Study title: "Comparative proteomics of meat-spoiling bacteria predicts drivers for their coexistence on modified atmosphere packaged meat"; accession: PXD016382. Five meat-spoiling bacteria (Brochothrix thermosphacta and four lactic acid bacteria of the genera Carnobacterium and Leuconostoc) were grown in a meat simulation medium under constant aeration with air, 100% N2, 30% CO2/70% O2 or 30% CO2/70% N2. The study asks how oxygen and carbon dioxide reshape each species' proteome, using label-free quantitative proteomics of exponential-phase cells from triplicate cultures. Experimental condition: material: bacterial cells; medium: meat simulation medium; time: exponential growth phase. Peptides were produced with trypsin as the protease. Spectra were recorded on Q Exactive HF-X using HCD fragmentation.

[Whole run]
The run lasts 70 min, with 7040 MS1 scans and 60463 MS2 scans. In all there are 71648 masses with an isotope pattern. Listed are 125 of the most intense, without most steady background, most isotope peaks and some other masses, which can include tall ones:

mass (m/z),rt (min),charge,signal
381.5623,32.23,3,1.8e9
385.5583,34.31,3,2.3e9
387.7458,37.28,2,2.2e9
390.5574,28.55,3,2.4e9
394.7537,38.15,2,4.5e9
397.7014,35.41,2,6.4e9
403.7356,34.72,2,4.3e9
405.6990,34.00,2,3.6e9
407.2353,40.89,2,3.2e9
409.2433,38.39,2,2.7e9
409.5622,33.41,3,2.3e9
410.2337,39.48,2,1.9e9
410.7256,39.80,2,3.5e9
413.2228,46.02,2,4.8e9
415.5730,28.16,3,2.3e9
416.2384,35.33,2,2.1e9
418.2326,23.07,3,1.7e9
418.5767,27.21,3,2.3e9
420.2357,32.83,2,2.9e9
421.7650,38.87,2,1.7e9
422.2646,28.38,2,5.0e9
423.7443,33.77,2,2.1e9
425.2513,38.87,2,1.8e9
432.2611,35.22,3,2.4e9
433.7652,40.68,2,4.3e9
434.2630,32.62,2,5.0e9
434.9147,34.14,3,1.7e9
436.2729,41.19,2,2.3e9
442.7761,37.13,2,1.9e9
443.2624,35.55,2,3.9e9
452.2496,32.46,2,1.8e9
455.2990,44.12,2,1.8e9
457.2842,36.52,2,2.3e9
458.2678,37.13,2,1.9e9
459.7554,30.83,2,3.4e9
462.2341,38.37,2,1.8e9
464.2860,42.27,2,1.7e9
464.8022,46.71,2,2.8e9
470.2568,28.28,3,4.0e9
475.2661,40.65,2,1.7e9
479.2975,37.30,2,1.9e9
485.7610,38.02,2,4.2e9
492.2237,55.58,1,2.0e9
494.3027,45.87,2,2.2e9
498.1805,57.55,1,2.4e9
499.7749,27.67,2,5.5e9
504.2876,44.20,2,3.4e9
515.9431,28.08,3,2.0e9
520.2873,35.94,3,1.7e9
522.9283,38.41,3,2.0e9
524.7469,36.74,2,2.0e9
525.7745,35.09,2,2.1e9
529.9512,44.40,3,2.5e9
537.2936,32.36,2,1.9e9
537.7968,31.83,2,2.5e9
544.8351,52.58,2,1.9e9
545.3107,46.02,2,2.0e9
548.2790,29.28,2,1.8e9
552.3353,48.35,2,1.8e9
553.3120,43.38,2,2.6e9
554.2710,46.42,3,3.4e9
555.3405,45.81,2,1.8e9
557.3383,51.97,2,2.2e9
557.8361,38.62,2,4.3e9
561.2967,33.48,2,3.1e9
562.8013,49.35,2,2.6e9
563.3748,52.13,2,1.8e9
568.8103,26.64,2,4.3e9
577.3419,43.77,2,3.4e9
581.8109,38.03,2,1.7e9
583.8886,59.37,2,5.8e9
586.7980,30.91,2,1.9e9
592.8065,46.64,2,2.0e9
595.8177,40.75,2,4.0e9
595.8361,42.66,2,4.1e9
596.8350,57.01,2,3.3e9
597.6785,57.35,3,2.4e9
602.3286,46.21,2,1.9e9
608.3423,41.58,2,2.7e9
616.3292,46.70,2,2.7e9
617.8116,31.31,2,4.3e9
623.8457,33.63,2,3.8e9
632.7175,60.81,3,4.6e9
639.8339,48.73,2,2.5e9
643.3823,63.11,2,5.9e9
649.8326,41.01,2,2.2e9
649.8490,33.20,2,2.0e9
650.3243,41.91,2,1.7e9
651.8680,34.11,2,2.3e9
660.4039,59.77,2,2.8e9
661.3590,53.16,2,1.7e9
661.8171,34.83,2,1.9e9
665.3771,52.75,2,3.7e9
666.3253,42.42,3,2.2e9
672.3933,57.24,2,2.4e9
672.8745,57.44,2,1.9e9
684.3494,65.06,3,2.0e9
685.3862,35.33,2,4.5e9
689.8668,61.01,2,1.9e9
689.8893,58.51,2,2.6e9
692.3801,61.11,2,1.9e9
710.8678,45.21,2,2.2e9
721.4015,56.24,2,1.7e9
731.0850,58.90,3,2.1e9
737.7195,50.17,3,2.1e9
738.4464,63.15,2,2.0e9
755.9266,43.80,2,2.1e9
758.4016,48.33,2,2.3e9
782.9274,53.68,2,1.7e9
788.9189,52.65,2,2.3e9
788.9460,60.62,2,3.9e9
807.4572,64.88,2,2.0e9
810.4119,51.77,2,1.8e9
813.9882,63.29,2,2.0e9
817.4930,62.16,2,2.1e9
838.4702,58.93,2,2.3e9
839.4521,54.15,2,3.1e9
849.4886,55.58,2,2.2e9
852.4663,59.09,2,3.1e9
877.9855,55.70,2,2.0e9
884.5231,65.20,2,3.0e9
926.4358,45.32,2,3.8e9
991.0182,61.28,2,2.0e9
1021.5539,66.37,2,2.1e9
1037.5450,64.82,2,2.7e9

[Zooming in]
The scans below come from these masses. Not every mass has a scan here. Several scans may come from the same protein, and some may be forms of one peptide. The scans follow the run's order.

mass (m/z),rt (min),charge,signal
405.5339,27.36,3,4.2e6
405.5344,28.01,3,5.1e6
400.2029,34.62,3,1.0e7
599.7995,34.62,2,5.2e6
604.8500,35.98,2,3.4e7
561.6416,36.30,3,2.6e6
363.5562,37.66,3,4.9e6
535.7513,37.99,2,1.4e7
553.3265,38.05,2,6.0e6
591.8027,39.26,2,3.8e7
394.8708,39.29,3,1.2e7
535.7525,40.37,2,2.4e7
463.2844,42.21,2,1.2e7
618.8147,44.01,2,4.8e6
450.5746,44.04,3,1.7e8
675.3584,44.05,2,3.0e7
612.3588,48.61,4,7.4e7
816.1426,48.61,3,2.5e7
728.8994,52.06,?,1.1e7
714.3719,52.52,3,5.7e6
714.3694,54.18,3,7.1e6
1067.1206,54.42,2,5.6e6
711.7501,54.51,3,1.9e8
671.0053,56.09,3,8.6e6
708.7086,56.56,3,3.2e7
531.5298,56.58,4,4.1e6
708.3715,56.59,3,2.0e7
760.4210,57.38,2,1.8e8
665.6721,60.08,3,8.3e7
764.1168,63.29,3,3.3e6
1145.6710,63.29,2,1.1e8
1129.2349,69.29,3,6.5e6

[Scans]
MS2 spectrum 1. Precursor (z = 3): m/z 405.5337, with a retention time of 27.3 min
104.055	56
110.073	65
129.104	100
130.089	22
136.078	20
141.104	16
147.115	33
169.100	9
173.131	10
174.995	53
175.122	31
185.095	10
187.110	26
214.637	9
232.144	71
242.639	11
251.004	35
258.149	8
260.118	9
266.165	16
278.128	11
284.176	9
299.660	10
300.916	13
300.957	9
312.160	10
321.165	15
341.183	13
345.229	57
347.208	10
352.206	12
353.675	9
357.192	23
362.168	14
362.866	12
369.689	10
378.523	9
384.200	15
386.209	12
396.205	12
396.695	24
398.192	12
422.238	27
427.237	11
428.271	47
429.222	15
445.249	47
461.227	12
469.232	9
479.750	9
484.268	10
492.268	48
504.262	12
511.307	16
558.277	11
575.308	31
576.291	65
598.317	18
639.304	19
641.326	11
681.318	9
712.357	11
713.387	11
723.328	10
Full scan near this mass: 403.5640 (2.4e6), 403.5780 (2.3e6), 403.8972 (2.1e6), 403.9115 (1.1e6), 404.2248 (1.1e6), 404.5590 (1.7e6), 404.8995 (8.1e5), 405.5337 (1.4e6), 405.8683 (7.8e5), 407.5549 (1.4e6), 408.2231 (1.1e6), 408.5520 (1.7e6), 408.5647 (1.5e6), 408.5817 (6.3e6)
Annotated peaks:
y1	175.122
y2	232.144
y3	345.229
y4	492.268
y5	639.304
b5	445.249
b6	576.291
b7	723.328
b7++	362.168
y4-CH4SO	428.271
y5-CH4SO	575.308
b5-H2O	427.237
b6-H2O	558.277
precursor-CH4SO+++	384.200
immonium M	104.055
Putative peptide: KTSGAMM(ox)M(ox)LGR (very high, 99%)
Protein: Phosphate acetyltransferase (pta, A0A1D2L2U4)

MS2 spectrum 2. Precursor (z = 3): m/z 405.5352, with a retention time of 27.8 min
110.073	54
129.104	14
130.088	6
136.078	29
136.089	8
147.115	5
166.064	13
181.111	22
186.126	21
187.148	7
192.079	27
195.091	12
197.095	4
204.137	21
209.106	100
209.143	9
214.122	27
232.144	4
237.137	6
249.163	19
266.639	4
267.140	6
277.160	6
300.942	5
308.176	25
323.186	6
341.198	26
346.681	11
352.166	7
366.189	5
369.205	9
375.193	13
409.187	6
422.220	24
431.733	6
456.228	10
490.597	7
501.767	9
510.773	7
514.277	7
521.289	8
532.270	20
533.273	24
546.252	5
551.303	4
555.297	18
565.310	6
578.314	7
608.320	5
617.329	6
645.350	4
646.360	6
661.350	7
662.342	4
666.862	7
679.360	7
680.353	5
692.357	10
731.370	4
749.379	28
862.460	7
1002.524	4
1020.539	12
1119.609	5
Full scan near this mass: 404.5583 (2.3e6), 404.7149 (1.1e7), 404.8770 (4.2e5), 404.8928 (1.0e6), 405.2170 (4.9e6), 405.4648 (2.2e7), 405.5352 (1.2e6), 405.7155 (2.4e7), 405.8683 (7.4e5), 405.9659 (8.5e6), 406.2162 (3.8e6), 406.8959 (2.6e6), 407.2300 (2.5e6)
Annotated peaks:
y2	232.144
b5-H2O++	214.122
Putative peptide: KTSGAMM(ox)M(ox)LGR (very low, 25%); KTSGAM(ox)MM(ox)LGR (very low, 20%); KTSGAM(ox)M(ox)MLGR (very low, 15%); something unlisted (low, 40%)
Positional isomers that this scan does not fully resolve.
Protein: Phosphate acetyltransferase (pta, A0A1D2L2U4), if the peptide is right

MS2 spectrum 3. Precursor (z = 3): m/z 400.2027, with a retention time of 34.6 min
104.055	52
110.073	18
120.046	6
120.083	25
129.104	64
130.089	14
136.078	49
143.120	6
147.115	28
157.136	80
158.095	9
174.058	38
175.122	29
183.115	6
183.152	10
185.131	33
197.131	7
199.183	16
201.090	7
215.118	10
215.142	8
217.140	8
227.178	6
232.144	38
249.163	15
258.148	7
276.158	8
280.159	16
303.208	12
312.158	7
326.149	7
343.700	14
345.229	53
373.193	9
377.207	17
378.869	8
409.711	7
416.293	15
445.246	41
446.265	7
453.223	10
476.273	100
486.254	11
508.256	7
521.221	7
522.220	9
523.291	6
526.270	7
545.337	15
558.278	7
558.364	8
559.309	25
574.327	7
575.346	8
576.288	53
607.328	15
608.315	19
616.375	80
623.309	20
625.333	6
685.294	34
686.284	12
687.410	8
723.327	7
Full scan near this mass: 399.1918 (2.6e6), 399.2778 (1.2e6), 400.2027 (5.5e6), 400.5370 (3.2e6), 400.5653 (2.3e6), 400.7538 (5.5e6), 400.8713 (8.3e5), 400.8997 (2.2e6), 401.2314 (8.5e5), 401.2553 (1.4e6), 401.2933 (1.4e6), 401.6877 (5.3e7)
Compared with scan 1, this peptide measures about 15.99 Da lighter. Recurring here: scan 1's b5, b6, b7, y1, y2 and y3. Shifted by that mass: scan 1's y4 to 476.273, y5 to 623.309.
Annotated peaks:
y1	175.122
y2	232.144
y3	345.229
y4	476.273
y5	623.309
y5++	312.158
b5	445.246
b6	576.288
b7	723.327
y1-NH3	158.095
y2-NH3	215.118
y5-CH4SO	559.309
y5-CH4SO++	280.159
b6-H2O	558.278
precursor-CH4SO+++	378.869
immonium M	104.055
Putative peptide: KTSGAMM(ox)MLGR (very high, 99%)
Protein: Phosphate acetyltransferase (pta, A0A1D2L2U4)

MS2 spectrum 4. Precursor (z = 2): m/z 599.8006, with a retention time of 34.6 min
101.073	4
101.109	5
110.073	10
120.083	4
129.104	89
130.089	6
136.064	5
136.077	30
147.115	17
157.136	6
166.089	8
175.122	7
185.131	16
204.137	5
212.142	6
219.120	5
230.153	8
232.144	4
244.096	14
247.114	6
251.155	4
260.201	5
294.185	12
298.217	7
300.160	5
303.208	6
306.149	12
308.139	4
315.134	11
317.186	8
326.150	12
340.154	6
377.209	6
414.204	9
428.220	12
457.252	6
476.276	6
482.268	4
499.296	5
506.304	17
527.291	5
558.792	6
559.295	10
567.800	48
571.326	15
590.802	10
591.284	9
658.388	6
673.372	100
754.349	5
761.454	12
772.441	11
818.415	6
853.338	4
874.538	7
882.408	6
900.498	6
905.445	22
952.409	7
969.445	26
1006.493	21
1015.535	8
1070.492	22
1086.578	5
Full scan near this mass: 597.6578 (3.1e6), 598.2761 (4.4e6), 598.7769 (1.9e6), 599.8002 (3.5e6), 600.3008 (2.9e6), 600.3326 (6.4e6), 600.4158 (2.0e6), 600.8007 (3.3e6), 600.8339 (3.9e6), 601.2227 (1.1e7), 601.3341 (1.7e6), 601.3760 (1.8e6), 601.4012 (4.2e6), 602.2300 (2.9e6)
Annotated peaks:
y1	175.122
y2	232.144
y4	476.276
y6	754.349
y8	882.408
y9	969.445
y10	1070.492
b2	230.153
b3	317.186
y8-CH4SO	818.415
y9-CH4SO	905.445
y9-NH3	952.409
y10-CH4SO	1006.493
b2-H2O	212.142
b3-NH3	300.160
b5-NH3	428.220
a1	101.109
precursor-CH4SO++	567.800
precursor-NH3++	591.284
Putative peptide: KTSGAMM(ox)MLGR (low, 45%); KTSGAM(ox)MMLGR (very low, 35%); KTSGAMMM(ox)LGR (very low, 15%)
Positional isomers that this scan does not fully resolve.
Protein: Phosphate acetyltransferase (pta, A0A1D2L2U4)
Further peaks fit a co-eluting peptide: IADQVPSVSQR, 2+, precursor 600.33. Ions: b2 185.131, b5 527.291, y6 673.372, y7 772.441, y8 900.498, y9 1015.535

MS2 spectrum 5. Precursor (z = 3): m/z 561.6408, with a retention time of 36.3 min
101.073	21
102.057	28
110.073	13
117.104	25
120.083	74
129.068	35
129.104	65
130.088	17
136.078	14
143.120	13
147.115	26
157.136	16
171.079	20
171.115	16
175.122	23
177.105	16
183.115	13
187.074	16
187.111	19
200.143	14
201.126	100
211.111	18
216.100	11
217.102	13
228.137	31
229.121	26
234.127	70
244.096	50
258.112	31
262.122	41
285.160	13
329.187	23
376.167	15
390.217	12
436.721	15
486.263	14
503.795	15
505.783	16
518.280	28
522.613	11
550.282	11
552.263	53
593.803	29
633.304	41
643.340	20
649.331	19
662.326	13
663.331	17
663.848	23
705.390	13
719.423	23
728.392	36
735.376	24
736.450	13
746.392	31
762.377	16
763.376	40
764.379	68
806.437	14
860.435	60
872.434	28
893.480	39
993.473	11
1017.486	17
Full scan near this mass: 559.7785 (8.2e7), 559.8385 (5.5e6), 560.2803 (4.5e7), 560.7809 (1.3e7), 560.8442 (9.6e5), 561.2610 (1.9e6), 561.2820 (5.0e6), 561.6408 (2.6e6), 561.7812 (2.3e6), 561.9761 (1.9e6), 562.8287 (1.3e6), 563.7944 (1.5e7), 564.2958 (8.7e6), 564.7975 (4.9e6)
Annotated peaks:
y1	175.122
y7	735.376
y8	872.434
y8++	436.721
y11++	550.282
y12++	593.803
y13++	643.340
y15++	728.392
b2	228.137
b3	285.160
b2-NH3	211.111
b16-NH3++	746.392
a2	200.143
immonium Q	101.073
immonium H	110.073
Putative peptide: VQGLVSGAVHSTGDTVR (very high, 99%)
Protein: Phosphate acetyltransferase (pta, A0A1D2L2U4)

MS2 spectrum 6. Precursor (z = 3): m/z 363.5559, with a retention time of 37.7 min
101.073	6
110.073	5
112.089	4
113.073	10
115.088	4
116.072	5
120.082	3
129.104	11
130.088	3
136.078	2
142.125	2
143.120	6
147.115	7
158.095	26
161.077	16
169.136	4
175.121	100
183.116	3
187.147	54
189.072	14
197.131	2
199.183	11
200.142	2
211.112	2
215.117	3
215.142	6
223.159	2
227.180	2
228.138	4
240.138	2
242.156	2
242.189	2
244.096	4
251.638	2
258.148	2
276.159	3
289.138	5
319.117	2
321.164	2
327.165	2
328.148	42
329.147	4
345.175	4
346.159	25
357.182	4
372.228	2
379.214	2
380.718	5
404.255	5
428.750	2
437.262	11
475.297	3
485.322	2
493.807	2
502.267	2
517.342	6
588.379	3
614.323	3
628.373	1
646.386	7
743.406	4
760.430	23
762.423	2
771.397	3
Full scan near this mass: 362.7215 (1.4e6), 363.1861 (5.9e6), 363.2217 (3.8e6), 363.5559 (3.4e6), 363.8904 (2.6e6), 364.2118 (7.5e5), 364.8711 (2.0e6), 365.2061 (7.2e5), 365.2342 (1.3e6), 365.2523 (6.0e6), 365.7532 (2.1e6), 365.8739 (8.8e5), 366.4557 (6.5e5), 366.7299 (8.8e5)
Annotated peaks:
y1	147.115
y2	276.159
y3	404.255
y4	517.342
y5	646.386
y6	760.430
y6++	380.718
y7++	437.262
y8++	493.807
b2	215.142
y1-H2O	129.104
y1-NH3	130.088
y2-H2O	258.148
y5-H2O	628.373
y6-NH3	743.406
y7-NH3++	428.750
b2-H2O	197.131
a2	187.147
internal-INE	357.182
Putative peptide: TLINELKEK selected as M+1 (very high, 99%)
Protein: Phosphate acetyltransferase (pta, A0A1D2L2U4)

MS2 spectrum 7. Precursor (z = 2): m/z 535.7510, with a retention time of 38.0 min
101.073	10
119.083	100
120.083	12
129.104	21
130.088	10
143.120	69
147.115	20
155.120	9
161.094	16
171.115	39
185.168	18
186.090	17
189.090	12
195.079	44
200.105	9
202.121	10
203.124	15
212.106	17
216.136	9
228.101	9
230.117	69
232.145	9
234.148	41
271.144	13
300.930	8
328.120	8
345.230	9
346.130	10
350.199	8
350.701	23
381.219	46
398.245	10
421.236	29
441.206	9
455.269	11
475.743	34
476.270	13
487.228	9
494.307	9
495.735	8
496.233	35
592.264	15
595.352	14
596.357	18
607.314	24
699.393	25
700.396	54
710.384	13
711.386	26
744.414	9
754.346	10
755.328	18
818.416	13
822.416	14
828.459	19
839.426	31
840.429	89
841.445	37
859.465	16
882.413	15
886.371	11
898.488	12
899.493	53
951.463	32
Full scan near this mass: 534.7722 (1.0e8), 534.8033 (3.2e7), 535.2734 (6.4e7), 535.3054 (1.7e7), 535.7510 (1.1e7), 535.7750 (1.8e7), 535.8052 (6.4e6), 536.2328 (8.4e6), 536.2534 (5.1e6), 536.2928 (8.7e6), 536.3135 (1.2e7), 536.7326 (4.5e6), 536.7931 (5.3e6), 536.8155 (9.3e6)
Compared with scan 3, the neutral mass is about 128.10 Da lighter. Shared peaks include scan 3's y2, y3 and y4.
Annotated peaks:
y2	232.145
y3	345.230
y4	476.270
y5	607.314
y6	754.346
y8	882.413
b2	189.090
y8-CH4SO	818.416
b3-H2O	228.101
a2	161.094
Putative peptide: TSGAM(ox)MMLGR (high, 90%)
Protein: Phosphate acetyltransferase (pta, A0A1D2L2U4)

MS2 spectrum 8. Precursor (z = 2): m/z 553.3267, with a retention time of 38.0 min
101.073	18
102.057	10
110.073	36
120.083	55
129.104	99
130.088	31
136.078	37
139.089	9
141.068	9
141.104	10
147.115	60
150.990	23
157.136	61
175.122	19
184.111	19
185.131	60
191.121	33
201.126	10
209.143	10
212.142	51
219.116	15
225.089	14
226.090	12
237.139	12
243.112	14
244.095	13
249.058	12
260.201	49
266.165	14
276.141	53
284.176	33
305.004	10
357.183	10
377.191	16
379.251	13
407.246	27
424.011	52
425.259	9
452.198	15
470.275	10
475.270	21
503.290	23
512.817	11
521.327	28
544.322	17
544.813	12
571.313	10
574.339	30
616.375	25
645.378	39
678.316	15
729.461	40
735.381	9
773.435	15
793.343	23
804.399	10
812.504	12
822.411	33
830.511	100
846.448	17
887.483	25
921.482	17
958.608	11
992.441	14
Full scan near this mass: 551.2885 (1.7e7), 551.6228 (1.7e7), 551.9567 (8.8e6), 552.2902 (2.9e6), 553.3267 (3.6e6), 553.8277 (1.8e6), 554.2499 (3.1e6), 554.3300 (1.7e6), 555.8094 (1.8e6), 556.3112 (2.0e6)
Annotated peaks:
y1	147.115
y2	260.201
y4	503.290
y5	616.375
y6	729.461
y7	830.511
y8	958.608
b2	276.141
b3	377.191
b7	846.448
y1-H2O	129.104
y1-NH3	130.088
y7-H2O	812.504
y7-NH3++	407.246
b2-CH4SO	212.142
precursor-CH4SO++	521.327
precursor-H2O++	544.322
precursor-NH3++	544.813
internal-INE	357.183
immonium E	102.057
Putative peptide: M(ox)KTLINELK (very high, 99%)
Protein: Phosphate acetyltransferase (pta, A0A1D2L2U4)

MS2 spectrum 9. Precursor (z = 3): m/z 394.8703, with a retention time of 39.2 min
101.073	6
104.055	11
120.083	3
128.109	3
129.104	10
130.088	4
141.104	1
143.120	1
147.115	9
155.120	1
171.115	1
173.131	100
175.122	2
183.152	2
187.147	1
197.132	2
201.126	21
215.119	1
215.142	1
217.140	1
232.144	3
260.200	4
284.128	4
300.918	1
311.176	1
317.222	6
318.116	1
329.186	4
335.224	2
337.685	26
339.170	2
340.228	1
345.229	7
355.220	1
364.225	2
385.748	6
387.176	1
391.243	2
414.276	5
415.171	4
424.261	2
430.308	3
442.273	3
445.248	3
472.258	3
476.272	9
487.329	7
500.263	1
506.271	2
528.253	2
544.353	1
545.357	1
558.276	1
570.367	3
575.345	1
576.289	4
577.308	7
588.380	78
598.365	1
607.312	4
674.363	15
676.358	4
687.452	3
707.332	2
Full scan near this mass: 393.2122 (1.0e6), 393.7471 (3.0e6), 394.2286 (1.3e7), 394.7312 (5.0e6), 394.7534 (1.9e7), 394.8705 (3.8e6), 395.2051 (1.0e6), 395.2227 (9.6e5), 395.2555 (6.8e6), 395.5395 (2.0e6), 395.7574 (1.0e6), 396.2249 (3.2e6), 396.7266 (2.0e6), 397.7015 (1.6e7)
Against scan 3, the neutral mass is about 16.00 Da lighter. Recurring here: scan 3's b5, b6, y1, y2, y3 and y4. Shifted by that mass: scan 3's b7 to 707.332, y5 to 607.312.
Annotated peaks:
y1	175.122
y2	232.144
y3	345.229
y4	476.272
y5	607.312
b5	445.248
b6	576.289
b7	707.332
y2-NH3	215.119
b6-H2O	558.276
immonium M	104.055
Putative peptide: KTSGAMMMLGR (high, 90%)
Protein: Phosphate acetyltransferase (pta, A0A1D2L2U4)
Further peaks fit a co-eluting peptide: TVTGLGLK, 2+, precursor 394.75. Ions: y1 147.115, b2 201.126, y2 260.200, y3 317.222, y4 430.308, y5 487.329, y6 588.380, y7 687.452

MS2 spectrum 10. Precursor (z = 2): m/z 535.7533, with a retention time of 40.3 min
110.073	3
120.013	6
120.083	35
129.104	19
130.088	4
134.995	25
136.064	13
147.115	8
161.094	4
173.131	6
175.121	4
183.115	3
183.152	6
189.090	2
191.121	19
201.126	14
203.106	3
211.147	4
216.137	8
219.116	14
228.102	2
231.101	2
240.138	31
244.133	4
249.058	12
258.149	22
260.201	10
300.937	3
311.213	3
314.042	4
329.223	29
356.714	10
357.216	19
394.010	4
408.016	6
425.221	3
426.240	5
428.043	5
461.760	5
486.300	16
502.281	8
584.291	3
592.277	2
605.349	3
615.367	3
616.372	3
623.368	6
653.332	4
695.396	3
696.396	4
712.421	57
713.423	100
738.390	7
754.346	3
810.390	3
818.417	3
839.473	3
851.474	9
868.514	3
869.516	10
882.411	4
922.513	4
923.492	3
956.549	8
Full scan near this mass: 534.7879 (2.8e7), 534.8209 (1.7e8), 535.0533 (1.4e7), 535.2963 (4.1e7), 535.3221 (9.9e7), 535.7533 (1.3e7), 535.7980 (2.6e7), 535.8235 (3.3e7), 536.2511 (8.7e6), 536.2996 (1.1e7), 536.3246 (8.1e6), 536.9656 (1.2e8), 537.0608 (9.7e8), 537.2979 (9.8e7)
Annotated peaks:
y1	175.121
y6	754.346
y8	882.411
b2	189.090
b3-H2O	228.102
a2	161.094
Putative peptide: TSGAM(ox)MMLGR (low, 50%); TSGAMMM(ox)LGR (very low, 20%); TSGAMM(ox)MLGR (very low, 20%)
Positional isomers that this scan does not fully resolve.
Protein: Phosphate acetyltransferase (pta, A0A1D2L2U4)

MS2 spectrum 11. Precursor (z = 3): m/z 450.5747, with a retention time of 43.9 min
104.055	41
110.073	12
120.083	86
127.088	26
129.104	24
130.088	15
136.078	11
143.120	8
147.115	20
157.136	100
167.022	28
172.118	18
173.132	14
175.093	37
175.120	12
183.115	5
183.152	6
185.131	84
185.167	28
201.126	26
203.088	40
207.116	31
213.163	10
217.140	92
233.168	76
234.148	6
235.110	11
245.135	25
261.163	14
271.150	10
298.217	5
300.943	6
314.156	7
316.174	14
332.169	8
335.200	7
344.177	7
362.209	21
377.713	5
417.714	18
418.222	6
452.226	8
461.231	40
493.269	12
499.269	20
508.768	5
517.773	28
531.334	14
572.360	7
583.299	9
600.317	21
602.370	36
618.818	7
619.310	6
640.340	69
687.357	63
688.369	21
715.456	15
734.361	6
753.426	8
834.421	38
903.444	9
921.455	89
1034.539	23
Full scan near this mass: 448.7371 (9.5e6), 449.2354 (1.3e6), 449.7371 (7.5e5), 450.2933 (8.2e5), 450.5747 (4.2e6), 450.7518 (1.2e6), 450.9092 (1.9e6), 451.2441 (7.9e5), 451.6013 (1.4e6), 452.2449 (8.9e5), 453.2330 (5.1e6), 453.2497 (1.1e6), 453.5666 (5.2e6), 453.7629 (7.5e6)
Annotated peaks:
y1	147.115
y4	362.209
y5	499.269
y6	600.317
y7	687.357
y7++	344.177
y8	834.421
y8++	417.714
y9	921.455
y9++	461.231
y10	1034.539
y10++	517.773
y11++	583.299
y12++	618.818
b2	185.131
b3	316.174
y1-H2O	129.104
y1-NH3	130.088
y2-NH3	201.126
y9-H2O	903.444
y9-H2O++	452.226
y10-H2O++	508.768
a2	157.136
internal-AM-CO	175.093
internal-AM	203.088
internal-SF-CO	207.116
internal-ML-CO	217.140
internal-SF	235.110
internal-ML	245.135
internal-MLS-H2O	314.156
internal-MLS	332.169
immonium M	104.055
immonium H	110.073
immonium F	120.083
Putative peptide: IAMLSFSTHGSAK (very high, 99%)
Protein: Phosphate acetyltransferase (pta, A0A1D2L2U4)

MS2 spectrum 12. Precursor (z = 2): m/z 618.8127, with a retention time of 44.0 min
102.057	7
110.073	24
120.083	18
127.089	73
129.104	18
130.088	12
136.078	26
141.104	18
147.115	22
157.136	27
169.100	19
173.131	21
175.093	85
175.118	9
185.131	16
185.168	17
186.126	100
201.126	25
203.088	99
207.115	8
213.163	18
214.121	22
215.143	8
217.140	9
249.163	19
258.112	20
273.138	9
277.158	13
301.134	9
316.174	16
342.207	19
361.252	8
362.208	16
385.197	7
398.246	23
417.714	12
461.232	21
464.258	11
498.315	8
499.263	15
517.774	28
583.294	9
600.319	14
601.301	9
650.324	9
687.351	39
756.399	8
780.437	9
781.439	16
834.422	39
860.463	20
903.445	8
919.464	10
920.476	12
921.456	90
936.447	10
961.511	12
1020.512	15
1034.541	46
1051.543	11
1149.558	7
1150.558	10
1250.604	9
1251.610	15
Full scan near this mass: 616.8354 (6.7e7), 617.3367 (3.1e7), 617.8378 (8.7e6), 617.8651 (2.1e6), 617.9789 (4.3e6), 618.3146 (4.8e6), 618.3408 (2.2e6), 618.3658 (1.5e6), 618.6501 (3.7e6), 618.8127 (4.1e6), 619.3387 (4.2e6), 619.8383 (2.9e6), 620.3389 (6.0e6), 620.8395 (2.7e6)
Relative to scan 11, the neutral mass is about 113.09 Da lighter. The two peak together, so the shorter may have broken off the longer in the ion source. Recurring here: that scan's y7, y8, y8++, y9, y9++, y10, y10++ and y11++. Shifted by that mass: scan 11's b3 to 203.088 (b2 here).
Annotated peaks:
y1	147.115
y4	362.208
y6	600.319
y7	687.351
y8	834.422
y8++	417.714
y9	921.456
y9++	461.232
y10	1034.541
y10++	517.774
y11++	583.294
b2	203.088
b3	316.174
y1-H2O	129.104
y1-NH3	130.088
y2-NH3	201.126
y9-H2O	903.445
b4-H2O	385.197
a2	175.093
immonium H	110.073
immonium F	120.083
Putative peptide: AMLSFSTHGSAK (very high, 99%)
Protein: Phosphate acetyltransferase (pta, A0A1D2L2U4)

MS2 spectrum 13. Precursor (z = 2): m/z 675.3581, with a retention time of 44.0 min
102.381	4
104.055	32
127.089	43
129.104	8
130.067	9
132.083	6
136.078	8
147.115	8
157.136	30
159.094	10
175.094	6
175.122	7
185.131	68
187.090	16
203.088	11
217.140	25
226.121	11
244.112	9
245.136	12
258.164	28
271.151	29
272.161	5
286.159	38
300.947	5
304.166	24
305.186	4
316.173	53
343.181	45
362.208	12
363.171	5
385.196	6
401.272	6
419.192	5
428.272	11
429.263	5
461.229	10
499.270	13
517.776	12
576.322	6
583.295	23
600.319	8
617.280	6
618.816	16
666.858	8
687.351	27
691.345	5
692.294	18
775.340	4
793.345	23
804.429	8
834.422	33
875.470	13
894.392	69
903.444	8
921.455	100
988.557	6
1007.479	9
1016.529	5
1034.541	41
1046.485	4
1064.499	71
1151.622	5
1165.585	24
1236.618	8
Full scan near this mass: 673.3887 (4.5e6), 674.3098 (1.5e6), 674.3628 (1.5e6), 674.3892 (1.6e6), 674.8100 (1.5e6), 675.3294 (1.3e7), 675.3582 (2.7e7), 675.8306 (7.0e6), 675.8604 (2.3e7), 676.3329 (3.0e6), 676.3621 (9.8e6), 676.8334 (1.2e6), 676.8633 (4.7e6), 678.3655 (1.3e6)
The same neutral mass as scan 11, at another charge and at about the same time. Shared peaks include scan 11's y7, y8, y9, y9++, y10, y10++, y11++ and y12++.
Annotated peaks:
y1	147.115
y3	305.186
y4	362.208
y5	499.270
y6	600.319
y7	687.351
y8	834.422
y9	921.455
y9++	461.229
y10	1034.541
y10++	517.776
y11	1165.585
y11++	583.295
y12	1236.618
y12++	618.816
b2	185.131
b3	316.173
b4	429.263
y1-H2O	129.104
y9-H2O	903.444
y10-H2O	1016.529
a2	157.136
internal-AM-CO	175.094
internal-AM	203.088
internal-ML-CO	217.140
internal-ML	245.136
immonium M	104.055
Putative peptide: IAMLSFSTHGSAK (very high, 99%)
Protein: Phosphate acetyltransferase (pta, A0A1D2L2U4)
Further peaks fit a co-eluting peptide: VWGITTGTDDER, 2+, precursor 675.33. Ions: y1 175.122, b2 286.159, y2 304.166, b3 343.181, y3 419.192, y6 692.294, y7 793.345, y8 894.392, y9 1007.479, y10 1064.499

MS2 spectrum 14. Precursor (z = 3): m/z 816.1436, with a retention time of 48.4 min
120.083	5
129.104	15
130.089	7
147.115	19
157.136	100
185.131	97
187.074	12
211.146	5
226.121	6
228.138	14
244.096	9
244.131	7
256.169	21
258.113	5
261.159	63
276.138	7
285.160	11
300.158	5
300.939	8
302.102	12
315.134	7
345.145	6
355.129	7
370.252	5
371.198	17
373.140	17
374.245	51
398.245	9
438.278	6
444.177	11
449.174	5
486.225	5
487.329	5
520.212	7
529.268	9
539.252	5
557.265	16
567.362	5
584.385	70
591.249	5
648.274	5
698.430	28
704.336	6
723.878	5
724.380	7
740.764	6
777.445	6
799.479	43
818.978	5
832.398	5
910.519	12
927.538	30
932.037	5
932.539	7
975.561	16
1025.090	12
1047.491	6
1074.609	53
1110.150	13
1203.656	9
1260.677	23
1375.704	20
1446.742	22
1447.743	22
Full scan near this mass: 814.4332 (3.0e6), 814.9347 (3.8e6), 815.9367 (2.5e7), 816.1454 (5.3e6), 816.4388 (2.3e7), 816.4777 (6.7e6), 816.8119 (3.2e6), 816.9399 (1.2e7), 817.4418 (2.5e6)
Compared with scan 5, this peptide measures about 763.51 Da heavier. Recurring here: that scan's b2 and b3. Shifted by that mass, divided by the ion's charge: that scan's y11++ to 932.037 (y18++ here), y12++ to 975.561 (y19++ here), y13++ to 1025.090 (y20++ here), y15++ to 1110.150 (y22++ here).
Annotated peaks:
y1	147.115
y18++	932.037
y19++	975.561
y20++	1025.090
y22++	1110.150
b2	228.138
b3	285.160
b4	398.245
y1-H2O	129.104
y1-NH3	130.089
a4	370.252
y18++ isotope	932.539
Putative peptide: VQGLVSGAVHSTGDTVRPALQIIK (high, 90%)
Protein: Phosphate acetyltransferase (pta, A0A1D2L2U4)
Further peaks fit a co-eluting peptide: AIADGEFQTNPILNK, 2+, precursor 815.94. Ions: b2 185.131, b3 256.169, y2 261.159, b4 371.198, y3 374.245, y4 487.329, b6 557.265, y5 584.385, y6 698.430, b7 704.336, y7 799.479, b8 832.398, y8 927.538, b10 1047.491, y9 1074.609, y10 1203.656, y11 1260.677, y12 1375.704, y13 1446.742

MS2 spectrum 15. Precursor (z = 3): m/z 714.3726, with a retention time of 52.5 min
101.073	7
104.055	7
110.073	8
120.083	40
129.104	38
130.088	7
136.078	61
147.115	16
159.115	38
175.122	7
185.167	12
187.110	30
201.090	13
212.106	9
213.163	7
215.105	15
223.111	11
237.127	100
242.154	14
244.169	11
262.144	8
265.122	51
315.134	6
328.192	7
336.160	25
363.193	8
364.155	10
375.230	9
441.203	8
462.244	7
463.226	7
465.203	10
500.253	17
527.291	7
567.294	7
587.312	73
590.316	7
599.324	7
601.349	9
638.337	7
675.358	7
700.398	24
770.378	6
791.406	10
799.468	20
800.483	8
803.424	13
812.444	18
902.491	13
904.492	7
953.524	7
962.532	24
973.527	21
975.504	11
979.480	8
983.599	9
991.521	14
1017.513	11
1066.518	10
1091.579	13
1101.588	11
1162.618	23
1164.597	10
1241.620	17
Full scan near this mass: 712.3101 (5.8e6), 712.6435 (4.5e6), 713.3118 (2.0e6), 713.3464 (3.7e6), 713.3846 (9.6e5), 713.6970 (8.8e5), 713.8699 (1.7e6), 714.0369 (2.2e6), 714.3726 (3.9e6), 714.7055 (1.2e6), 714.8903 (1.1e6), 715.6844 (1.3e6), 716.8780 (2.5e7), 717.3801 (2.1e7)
Annotated peaks:
y1	147.115
y2	262.144
y3	363.193
y4	500.253
y5	599.324
y9	1017.513
y10	1164.597
b5	601.349
b7	812.444
b8	975.504
y1-H2O	129.104
y1-NH3	130.088
y9-CH4SO	953.524
immonium M	104.055
immonium H	110.073
immonium F	120.083
immonium Y	136.078
Putative peptide: KMLLDPNYFGTM(ox)LVHTDK selected as M+2 (very high, 99%)
Protein: Phosphate acetyltransferase (pta, A0A1D2L2U4)

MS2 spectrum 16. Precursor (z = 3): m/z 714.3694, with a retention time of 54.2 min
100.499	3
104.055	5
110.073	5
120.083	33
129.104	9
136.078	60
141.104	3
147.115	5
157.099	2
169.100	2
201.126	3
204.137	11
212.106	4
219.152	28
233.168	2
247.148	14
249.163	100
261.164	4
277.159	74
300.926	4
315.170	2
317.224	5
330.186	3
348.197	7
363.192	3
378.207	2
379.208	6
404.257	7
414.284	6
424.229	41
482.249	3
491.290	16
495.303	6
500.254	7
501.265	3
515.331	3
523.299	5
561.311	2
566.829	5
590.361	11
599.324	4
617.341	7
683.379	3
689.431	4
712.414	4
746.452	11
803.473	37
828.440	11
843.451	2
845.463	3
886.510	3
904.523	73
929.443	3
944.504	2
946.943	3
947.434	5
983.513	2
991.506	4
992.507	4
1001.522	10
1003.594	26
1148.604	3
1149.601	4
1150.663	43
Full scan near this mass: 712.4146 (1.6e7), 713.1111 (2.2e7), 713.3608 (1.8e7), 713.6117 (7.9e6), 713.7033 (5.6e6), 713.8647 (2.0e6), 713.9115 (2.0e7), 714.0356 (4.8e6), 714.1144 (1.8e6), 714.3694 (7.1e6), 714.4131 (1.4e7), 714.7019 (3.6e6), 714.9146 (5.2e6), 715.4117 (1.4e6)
Annotated peaks:
y1	147.115
y3	363.192
y4	500.254
y5	599.324
y6	712.414
y7	843.451
y8	944.504
y9	1001.522
y9++	501.265
b5	617.341
b7	828.440
b8	991.506
y1-H2O	129.104
y6-NH3++	348.197
y9-H2O	983.513
immonium M	104.055
immonium H	110.073
immonium F	120.083
immonium Y	136.078
b8 isotope	992.507
Putative peptide: KM(ox)LLDPNYFGTMLVHTDK selected as M+2 (very high, 98%)
Protein: Phosphate acetyltransferase (pta, A0A1D2L2U4)

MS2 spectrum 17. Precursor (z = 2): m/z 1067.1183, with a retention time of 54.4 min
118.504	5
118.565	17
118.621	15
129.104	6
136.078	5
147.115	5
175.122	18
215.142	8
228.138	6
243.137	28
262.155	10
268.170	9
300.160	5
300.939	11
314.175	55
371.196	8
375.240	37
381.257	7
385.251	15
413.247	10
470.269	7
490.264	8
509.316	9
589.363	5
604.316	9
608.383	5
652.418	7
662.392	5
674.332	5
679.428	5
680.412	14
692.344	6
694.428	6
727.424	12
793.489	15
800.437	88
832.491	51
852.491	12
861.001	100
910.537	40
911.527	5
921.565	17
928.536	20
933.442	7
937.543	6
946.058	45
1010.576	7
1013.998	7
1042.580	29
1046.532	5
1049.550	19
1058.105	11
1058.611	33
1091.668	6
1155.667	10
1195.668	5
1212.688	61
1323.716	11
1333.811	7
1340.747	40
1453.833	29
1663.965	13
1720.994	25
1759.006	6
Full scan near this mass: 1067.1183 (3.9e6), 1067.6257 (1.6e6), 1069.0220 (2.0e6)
Annotated peaks:
y1	175.122
y2	262.155
y3	375.240
y4	490.264
y5	604.316
y7	800.437
y8	928.536
y9	1042.580
y10	1155.667
y11	1212.688
y12	1340.747
y13	1453.833
y13++	727.424
y15	1663.965
y15++	832.491
y16	1720.994
y16++	861.001
y17++	910.537
y18++	946.058
y19++	1010.576
b2	243.137
b3	314.175
b4	413.247
b5	470.269
b7	680.412
b8	793.489
b11	1091.668
b13	1333.811
b17	1759.006
y11-NH3	1195.668
y12-NH3	1323.716
y16-NH3++	852.491
y18-NH3++	937.543
b7-H2O	662.392
a2	215.142
a4	385.251
precursor-NH3++	1058.611
internal-LN	228.138
internal-GPI	268.170
internal-EAV	300.160
internal-GPIL	381.257
internal-PILQG	509.316
Putative peptide: LEAVGPILQGLNKPVNDLSR (very high, 99%)
Protein: Phosphate acetyltransferase (pta, A0A1D2L2U4)

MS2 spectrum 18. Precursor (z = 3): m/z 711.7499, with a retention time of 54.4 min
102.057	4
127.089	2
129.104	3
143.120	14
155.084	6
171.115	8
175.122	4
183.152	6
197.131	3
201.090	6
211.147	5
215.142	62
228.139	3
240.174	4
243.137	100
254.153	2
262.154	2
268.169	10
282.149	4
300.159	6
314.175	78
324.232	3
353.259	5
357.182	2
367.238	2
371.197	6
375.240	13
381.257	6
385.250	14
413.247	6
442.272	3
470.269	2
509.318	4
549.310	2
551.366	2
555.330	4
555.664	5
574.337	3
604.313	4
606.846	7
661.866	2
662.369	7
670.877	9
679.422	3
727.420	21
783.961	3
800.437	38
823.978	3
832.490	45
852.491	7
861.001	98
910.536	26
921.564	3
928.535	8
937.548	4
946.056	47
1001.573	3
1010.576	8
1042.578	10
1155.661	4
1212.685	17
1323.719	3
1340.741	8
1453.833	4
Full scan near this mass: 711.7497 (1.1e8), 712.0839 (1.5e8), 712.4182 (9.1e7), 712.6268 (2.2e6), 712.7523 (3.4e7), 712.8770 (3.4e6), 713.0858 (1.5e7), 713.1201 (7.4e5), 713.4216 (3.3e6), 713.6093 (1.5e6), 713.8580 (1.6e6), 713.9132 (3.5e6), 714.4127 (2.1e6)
Same neutral mass as scan 17, in a different charge state and at about the same time. Shared peaks include scan 17's y12, y13, y13++, y15++, y16++, y17++, y18++ and y19++.
Annotated peaks:
y1	175.122
y2	262.154
y3	375.240
y5	604.313
y7	800.437
y8	928.535
y9	1042.578
y10	1155.661
y11	1212.685
y11++	606.846
y12	1340.741
y12++	670.877
y13	1453.833
y13++	727.420
y14++	783.961
y15++	832.490
y16++	861.001
y17++	910.536
y18++	946.056
y19++	1010.576
b2	243.137
b3	314.175
b4	413.247
b5	470.269
y12-NH3	1323.719
y12-H2O++	661.866
y12-NH3++	662.369
y15-NH3++	823.978
y16-NH3++	852.491
y18-NH3++	937.548
y19-H2O++	1001.573
b6-H2O	549.310
a2	215.142
a4	385.250
a5	442.272
internal-GP-CO	127.089
internal-AV-CO	143.120
internal-GP	155.084
internal-AV	171.115
internal-PI-CO	183.152
internal-PV	197.131
internal-EA	201.090
internal-PI	211.147
internal-LN	228.139
internal-VGP	254.153
internal-GPI	268.169
internal-EAV-H2O	282.149
internal-EAV	300.159
internal-PIL	324.232
internal-EAVG	357.182
internal-VGPI	367.238
internal-GPIL	381.257
internal-PILQG	509.318
immonium E	102.057
Putative peptide: LEAVGPILQGLNKPVNDLSR (very high, 99%)
Protein: Phosphate acetyltransferase (pta, A0A1D2L2U4)

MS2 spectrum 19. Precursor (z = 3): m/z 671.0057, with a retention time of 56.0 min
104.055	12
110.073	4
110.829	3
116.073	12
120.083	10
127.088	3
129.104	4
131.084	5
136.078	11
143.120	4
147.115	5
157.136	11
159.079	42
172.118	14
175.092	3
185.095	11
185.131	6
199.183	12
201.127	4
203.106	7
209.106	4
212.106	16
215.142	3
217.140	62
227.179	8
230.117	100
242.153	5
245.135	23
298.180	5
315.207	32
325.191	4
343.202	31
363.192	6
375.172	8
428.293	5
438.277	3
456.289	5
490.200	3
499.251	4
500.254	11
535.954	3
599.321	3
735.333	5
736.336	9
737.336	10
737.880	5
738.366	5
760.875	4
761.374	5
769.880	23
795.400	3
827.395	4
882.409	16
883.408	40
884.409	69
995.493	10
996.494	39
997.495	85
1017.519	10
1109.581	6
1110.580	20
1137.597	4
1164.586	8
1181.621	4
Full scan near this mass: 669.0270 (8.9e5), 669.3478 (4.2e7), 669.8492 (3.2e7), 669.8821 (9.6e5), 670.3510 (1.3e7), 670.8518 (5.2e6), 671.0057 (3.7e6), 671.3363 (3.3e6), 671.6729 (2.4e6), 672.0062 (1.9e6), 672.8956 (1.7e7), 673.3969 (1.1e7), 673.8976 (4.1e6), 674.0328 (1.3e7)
Annotated peaks:
y1	147.115
y3	363.192
y4	500.254
y5	599.321
y9	1017.519
y10	1164.586
y13++	769.880
y14++	827.395
b2	245.135
y1-H2O	129.104
y13-CH4SO++	737.880
y13-H2O++	760.875
y14-CH4SO++	795.400
a2	217.140
internal-PNY	375.172
internal-DPNY	490.200
immonium M	104.055
immonium H	110.073
immonium F	120.083
immonium Y	136.078
y13-H2O++ isotope	761.374
Putative peptide: MLLDPNYFGTM(ox)LVHTDK (very high, 99%)
Protein: Phosphate acetyltransferase (pta, A0A1D2L2U4)

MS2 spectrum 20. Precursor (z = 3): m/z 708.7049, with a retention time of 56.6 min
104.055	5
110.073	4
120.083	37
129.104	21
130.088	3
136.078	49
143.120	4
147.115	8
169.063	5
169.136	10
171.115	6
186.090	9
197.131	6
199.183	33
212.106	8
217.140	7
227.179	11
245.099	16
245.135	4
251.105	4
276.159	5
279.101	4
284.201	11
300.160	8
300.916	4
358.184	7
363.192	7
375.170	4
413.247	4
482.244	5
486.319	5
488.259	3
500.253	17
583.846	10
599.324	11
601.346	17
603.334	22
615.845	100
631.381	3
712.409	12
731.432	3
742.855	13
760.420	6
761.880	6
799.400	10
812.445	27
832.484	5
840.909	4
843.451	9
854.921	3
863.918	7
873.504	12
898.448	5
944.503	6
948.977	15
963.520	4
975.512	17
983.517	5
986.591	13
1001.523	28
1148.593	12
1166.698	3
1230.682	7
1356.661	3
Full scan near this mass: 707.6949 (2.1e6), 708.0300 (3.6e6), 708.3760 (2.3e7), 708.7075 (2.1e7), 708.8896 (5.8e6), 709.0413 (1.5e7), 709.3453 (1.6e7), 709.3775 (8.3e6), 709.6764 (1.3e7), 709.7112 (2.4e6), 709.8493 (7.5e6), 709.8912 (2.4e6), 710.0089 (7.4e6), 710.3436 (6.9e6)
Annotated peaks:
y1	147.115
y3	363.192
y4	500.253
y5	599.324
y6	712.409
y7	843.451
y8	944.503
y9	1001.523
y10	1148.593
y13++	761.880
b4	486.319
b5	601.346
b7	812.445
b8	975.512
b8++	488.259
y1-H2O	129.104
y1-NH3	130.088
y4-H2O	482.244
y9-H2O	983.517
internal-LL-CO	199.183
internal-PN	212.106
internal-ML-CO	217.140
internal-LL	227.179
internal-ML	245.135
internal-PNY	375.170
immonium M	104.055
immonium H	110.073
immonium F	120.083
immonium Y	136.078
Putative peptide: KMLLDPNYFGTMLVHTDK selected as M+1 (very high, 99%)
Protein: Phosphate acetyltransferase (pta, A0A1D2L2U4)

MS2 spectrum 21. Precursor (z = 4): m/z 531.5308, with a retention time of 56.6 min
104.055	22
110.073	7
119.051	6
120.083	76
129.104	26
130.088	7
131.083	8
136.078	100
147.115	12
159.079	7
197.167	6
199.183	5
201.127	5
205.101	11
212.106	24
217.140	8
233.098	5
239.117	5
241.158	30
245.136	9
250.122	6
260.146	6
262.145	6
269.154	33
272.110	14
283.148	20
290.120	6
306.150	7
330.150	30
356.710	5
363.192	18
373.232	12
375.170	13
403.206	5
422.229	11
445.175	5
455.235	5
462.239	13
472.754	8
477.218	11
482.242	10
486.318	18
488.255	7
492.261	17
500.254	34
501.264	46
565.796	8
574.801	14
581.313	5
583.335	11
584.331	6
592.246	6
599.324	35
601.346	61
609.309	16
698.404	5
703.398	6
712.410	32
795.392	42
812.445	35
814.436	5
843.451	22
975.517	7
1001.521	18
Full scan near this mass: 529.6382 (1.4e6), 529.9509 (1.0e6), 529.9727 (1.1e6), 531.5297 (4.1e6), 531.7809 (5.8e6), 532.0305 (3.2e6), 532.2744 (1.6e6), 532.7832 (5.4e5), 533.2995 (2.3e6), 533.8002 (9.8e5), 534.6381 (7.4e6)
Against scan 19, this peptide measures about 112.10 Da heavier. Shared peaks include that scan's y1, y3, y4 and y5.
Annotated peaks:
y1	147.115
y2	262.145
y3	363.192
y4	500.254
y5	599.324
y6	712.410
y6++	356.710
y7	843.451
y7++	422.229
y8++	472.754
y9	1001.521
y9++	501.264
y10++	574.801
b2	260.146
b3	373.232
b4	486.318
b5	601.346
b6	698.404
b7	812.445
b8	975.517
b8++	488.255
y1-H2O	129.104
y1-NH3	130.088
y4-H2O	482.242
y5-H2O	581.313
y9-H2O++	492.261
y10-H2O++	565.796
b5-H2O	583.335
internal-GT-CO	131.083
internal-GT	159.079
internal-FG	205.101
internal-PN	212.106
internal-ML-CO	217.140
internal-TM	233.098
internal-HT	239.117
internal-ML	245.136
internal-GTM-H2O	272.110
internal-GTM	290.120
internal-FGT	306.150
internal-PNY	375.170
internal-GTML	403.206
immonium M	104.055
immonium H	110.073
immonium F	120.083
immonium Y	136.078
Putative peptide: KMLLDPNYFGTMLVHTDK (very high, 99%)
Protein: Phosphate acetyltransferase (pta, A0A1D2L2U4)

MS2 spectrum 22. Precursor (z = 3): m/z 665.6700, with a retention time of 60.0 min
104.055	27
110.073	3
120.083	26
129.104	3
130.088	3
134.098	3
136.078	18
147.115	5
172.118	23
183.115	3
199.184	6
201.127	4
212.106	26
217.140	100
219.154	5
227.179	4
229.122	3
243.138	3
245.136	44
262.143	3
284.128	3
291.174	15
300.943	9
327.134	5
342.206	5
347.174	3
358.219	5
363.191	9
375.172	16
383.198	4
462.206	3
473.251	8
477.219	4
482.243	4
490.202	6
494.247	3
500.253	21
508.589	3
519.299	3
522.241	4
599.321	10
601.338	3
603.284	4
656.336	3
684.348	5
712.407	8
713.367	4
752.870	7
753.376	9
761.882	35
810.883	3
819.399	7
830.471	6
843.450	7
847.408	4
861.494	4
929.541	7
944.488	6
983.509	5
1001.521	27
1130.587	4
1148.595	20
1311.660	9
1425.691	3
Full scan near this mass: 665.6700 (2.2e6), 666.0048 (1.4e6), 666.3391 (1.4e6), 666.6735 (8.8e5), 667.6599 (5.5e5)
Relative to scan 19, this peptide measures about 16.01 Da lighter. Shared peaks include that scan's b2, y1, y3, y4 and y5. Moved by the same mass, divided by the ion's charge: that scan's y9 to 1001.521, y10 to 1148.595, y13++ to 761.882, y14++ to 819.399.
Annotated peaks:
y1	147.115
y2	262.143
y3	363.191
y4	500.253
y5	599.321
y6	712.407
y7	843.450
y8	944.488
y9	1001.521
y10	1148.595
y11	1311.660
y11++	656.336
y12	1425.691
y13++	761.882
y14++	819.399
b2	245.136
b3	358.219
b4	473.251
b6	684.348
b7	847.408
y1-H2O	129.104
y1-NH3	130.088
y4-H2O	482.243
y9-H2O	983.509
y10-H2O	1130.587
y13-H2O++	752.870
y13-NH3++	753.376
y14-NH3++	810.883
a2	217.140
internal-LL-CO	199.184
internal-LD-CO	201.127
internal-PN	212.106
internal-LL	227.179
internal-LD	229.122
internal-DPN	327.134
internal-LLD	342.206
internal-PNY	375.172
internal-DPNY	490.202
internal-PNYF	522.241
immonium M	104.055
immonium H	110.073
immonium F	120.083
immonium Y	136.078
Putative peptide: MLLDPNYFGTMLVHTDK (very high, 99%)
Protein: Phosphate acetyltransferase (pta, A0A1D2L2U4)

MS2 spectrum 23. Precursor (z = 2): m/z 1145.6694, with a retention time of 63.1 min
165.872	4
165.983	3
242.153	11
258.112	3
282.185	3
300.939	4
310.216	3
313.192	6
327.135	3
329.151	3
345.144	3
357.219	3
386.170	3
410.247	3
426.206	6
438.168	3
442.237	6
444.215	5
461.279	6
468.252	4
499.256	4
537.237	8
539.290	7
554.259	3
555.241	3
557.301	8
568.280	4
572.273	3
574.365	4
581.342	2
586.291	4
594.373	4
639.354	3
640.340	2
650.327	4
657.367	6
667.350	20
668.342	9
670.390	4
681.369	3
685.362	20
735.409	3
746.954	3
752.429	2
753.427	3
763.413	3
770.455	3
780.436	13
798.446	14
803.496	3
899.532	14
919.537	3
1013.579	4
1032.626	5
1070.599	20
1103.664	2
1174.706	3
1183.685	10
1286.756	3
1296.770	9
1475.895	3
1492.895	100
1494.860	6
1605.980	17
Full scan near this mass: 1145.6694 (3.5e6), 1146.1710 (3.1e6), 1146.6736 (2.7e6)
Annotated peaks:
y5	461.279
y6	574.365
y9	899.532
y10	1013.579
y11	1070.599
y12	1183.685
y13	1296.770
y15	1492.895
y15++	746.954
y16	1605.980
y16++	803.496
b2	242.153
b3	313.192
b4	442.237
b5	499.256
b6	586.291
b7	685.362
b8	798.446
b6-H2O	568.280
b7-H2O	667.350
b8-H2O	780.436
a7	657.367
a8	770.455
internal-AEG	258.112
internal-VIP	310.216
internal-QAE	329.151
internal-AEGS	345.144
internal-GSVI	357.219
internal-QAEG	386.170
internal-PEVIAA	581.342
internal-PVLLGN	594.373
Putative peptide: LQAEGSVIPVLLGNPEVIAATAK (very high, 99%)
Protein: Phosphate acetyltransferase (pta, A0A1D2L2U4)

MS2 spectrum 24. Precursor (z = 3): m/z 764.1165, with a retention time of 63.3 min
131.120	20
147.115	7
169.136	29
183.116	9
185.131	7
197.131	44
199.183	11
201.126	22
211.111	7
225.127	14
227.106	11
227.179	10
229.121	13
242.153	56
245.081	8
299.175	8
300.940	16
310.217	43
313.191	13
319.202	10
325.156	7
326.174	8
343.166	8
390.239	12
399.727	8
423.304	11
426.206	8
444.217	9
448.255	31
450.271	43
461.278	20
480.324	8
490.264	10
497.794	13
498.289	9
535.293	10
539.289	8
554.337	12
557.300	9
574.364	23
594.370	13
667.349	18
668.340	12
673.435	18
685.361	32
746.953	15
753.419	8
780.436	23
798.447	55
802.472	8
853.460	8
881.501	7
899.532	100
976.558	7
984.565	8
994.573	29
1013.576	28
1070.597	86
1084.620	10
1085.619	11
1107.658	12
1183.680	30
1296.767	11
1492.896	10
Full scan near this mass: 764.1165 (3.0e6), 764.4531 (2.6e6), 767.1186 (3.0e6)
The same neutral mass as scan 23, at another charge and at about the same time. Recurring here: that scan's y6, y9, y10, y11, y12, y13, y15 and y15++.
Annotated peaks:
y1	147.115
y3	319.202
y4	390.239
y5	461.278
y6	574.364
y7	673.435
y8	802.472
y9	899.532
y9++	450.271
y10	1013.576
y11	1070.597
y12	1183.680
y13	1296.767
y15	1492.896
y15++	746.953
b2	242.153
b3	313.191
b7	685.361
b8	798.447
b10	994.573
b11	1107.658
y2-NH3	201.126
y10-H2O++	498.289
b2-NH3	225.127
b7-H2O	667.349
b7-NH3	668.340
b8-H2O	780.436
b10-H2O	976.558
internal-PV-CO	169.136
internal-IA	185.131
internal-PV	197.131
internal-LL-CO	199.183
internal-EV-H2O	211.111
internal-PE	227.106
internal-LL	227.179
internal-EV	229.121
internal-VIP	310.217
internal-PEV	326.174
internal-IPVL	423.304
internal-PVLLG	480.324
internal-PVLLGN	594.370
Putative peptide: LQAEGSVIPVLLGNPEVIAATAK (very high, 99%)
Protein: Phosphate acetyltransferase (pta, A0A1D2L2U4)

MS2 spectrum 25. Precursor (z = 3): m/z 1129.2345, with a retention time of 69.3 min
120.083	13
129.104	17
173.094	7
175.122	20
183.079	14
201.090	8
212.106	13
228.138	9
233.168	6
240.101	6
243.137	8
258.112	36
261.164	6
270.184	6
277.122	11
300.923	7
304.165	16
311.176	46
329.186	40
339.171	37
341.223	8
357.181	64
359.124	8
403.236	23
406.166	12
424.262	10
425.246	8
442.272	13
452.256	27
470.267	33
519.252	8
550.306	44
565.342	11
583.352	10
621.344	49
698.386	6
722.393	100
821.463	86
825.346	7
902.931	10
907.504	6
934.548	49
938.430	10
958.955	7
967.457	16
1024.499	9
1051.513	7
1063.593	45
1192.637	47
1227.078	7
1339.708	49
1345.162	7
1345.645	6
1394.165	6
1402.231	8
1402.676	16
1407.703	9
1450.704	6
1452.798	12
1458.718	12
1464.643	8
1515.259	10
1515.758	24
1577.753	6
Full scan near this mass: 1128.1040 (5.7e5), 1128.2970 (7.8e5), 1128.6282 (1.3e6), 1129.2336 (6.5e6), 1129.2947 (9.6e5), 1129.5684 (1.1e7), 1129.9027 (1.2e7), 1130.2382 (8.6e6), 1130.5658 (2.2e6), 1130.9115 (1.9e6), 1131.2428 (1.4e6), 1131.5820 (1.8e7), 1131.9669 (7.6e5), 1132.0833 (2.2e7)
Annotated peaks:
y1	175.122
y2	304.165
y3	403.236
y4	550.306
y5	621.344
y5++	311.176
y6	722.393
y7	821.463
y8	934.548
y9	1063.593
y10	1192.637
y11	1339.708
y12	1452.798
y25++	1458.718
y26++	1515.259
b2	201.090
b3	258.112
b4	357.181
b5	470.267
b6	583.352
b7	698.386
b13	1407.703
b17++	902.931
b18++	967.457
b2-H2O	183.079
b3-H2O	240.101
b4-H2O	339.171
b5-H2O	452.256
b6-H2O	565.342
b9-H2O	907.504
a2	173.094
a4	329.186
a5	442.272
internal-NI	228.138
internal-LF-CO	233.168
internal-IE	243.137
internal-LF	261.164
internal-GVI	270.184
internal-FE	277.122
internal-AGVI	341.223
internal-NDE	359.124
internal-FEE	406.166
internal-ELFE	519.252
immonium F	120.083
y26++ isotope	1515.758
Putative peptide: EAGVIIDNIETHDPANDELFEELVTAFVER (very high, 99%)
Protein: Phosphate acetyltransferase (pta, A0A1D2L2U4)

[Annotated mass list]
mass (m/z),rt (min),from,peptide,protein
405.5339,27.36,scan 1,KTSGAMM(ox)M(ox)LGR,pta
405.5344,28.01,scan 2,KTSGAMM(ox)M(ox)LGR (only a guess),"pta, if the peptide is right"
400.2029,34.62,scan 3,KTSGAMM(ox)MLGR,pta
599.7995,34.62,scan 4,KTSGAMM(ox)MLGR (site uncertain),pta
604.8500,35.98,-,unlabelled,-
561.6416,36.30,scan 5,VQGLVSGAVHSTGDTVR,pta
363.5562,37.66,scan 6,TLINELKEK selected as M+1,pta
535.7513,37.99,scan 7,TSGAM(ox)MMLGR,pta
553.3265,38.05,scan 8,M(ox)KTLINELK,pta
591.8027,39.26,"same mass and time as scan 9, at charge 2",KTSGAMMMLGR,pta
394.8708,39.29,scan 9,KTSGAMMMLGR,pta
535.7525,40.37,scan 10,TSGAM(ox)MMLGR (site uncertain),pta
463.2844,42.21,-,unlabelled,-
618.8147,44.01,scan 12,AMLSFSTHGSAK,pta
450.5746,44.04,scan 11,IAMLSFSTHGSAK,pta
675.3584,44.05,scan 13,IAMLSFSTHGSAK,pta
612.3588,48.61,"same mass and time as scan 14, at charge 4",VQGLVSGAVHSTGDTVRPALQIIK,pta
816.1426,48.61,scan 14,VQGLVSGAVHSTGDTVRPALQIIK,pta
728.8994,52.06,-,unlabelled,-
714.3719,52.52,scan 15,KMLLDPNYFGTM(ox)LVHTDK selected as M+2,pta
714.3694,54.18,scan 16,KM(ox)LLDPNYFGTMLVHTDK selected as M+2,pta
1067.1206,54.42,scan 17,LEAVGPILQGLNKPVNDLSR,pta
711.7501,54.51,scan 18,LEAVGPILQGLNKPVNDLSR,pta
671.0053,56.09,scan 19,MLLDPNYFGTM(ox)LVHTDK,pta
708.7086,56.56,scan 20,KMLLDPNYFGTMLVHTDK selected as M+1,pta
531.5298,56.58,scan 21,KMLLDPNYFGTMLVHTDK,pta
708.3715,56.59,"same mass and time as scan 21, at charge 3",KMLLDPNYFGTMLVHTDK,pta
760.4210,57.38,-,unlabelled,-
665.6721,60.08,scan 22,MLLDPNYFGTMLVHTDK,pta
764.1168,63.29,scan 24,LQAEGSVIPVLLGNPEVIAATAK,pta
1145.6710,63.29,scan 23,LQAEGSVIPVLLGNPEVIAATAK,pta
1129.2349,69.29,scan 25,EAGVIIDNIETHDPANDELFEELVTAFVER,pta

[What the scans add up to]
- Scans 1, 3, 4, 5, 6, 7, 8, 9, 10, 11, 12, 13, 14, 15, 16, 17, 18, 19, 20, 21, 22, 23, 24 and 25: 13 peptides of Phosphate acetyltransferase (pta, A0A1D2L2U4). These scans cover residues 1-11, 36-88, 100-141, 148-158, 198-210 and 285-304 of its 325 residues. Scan 2 may belong here too.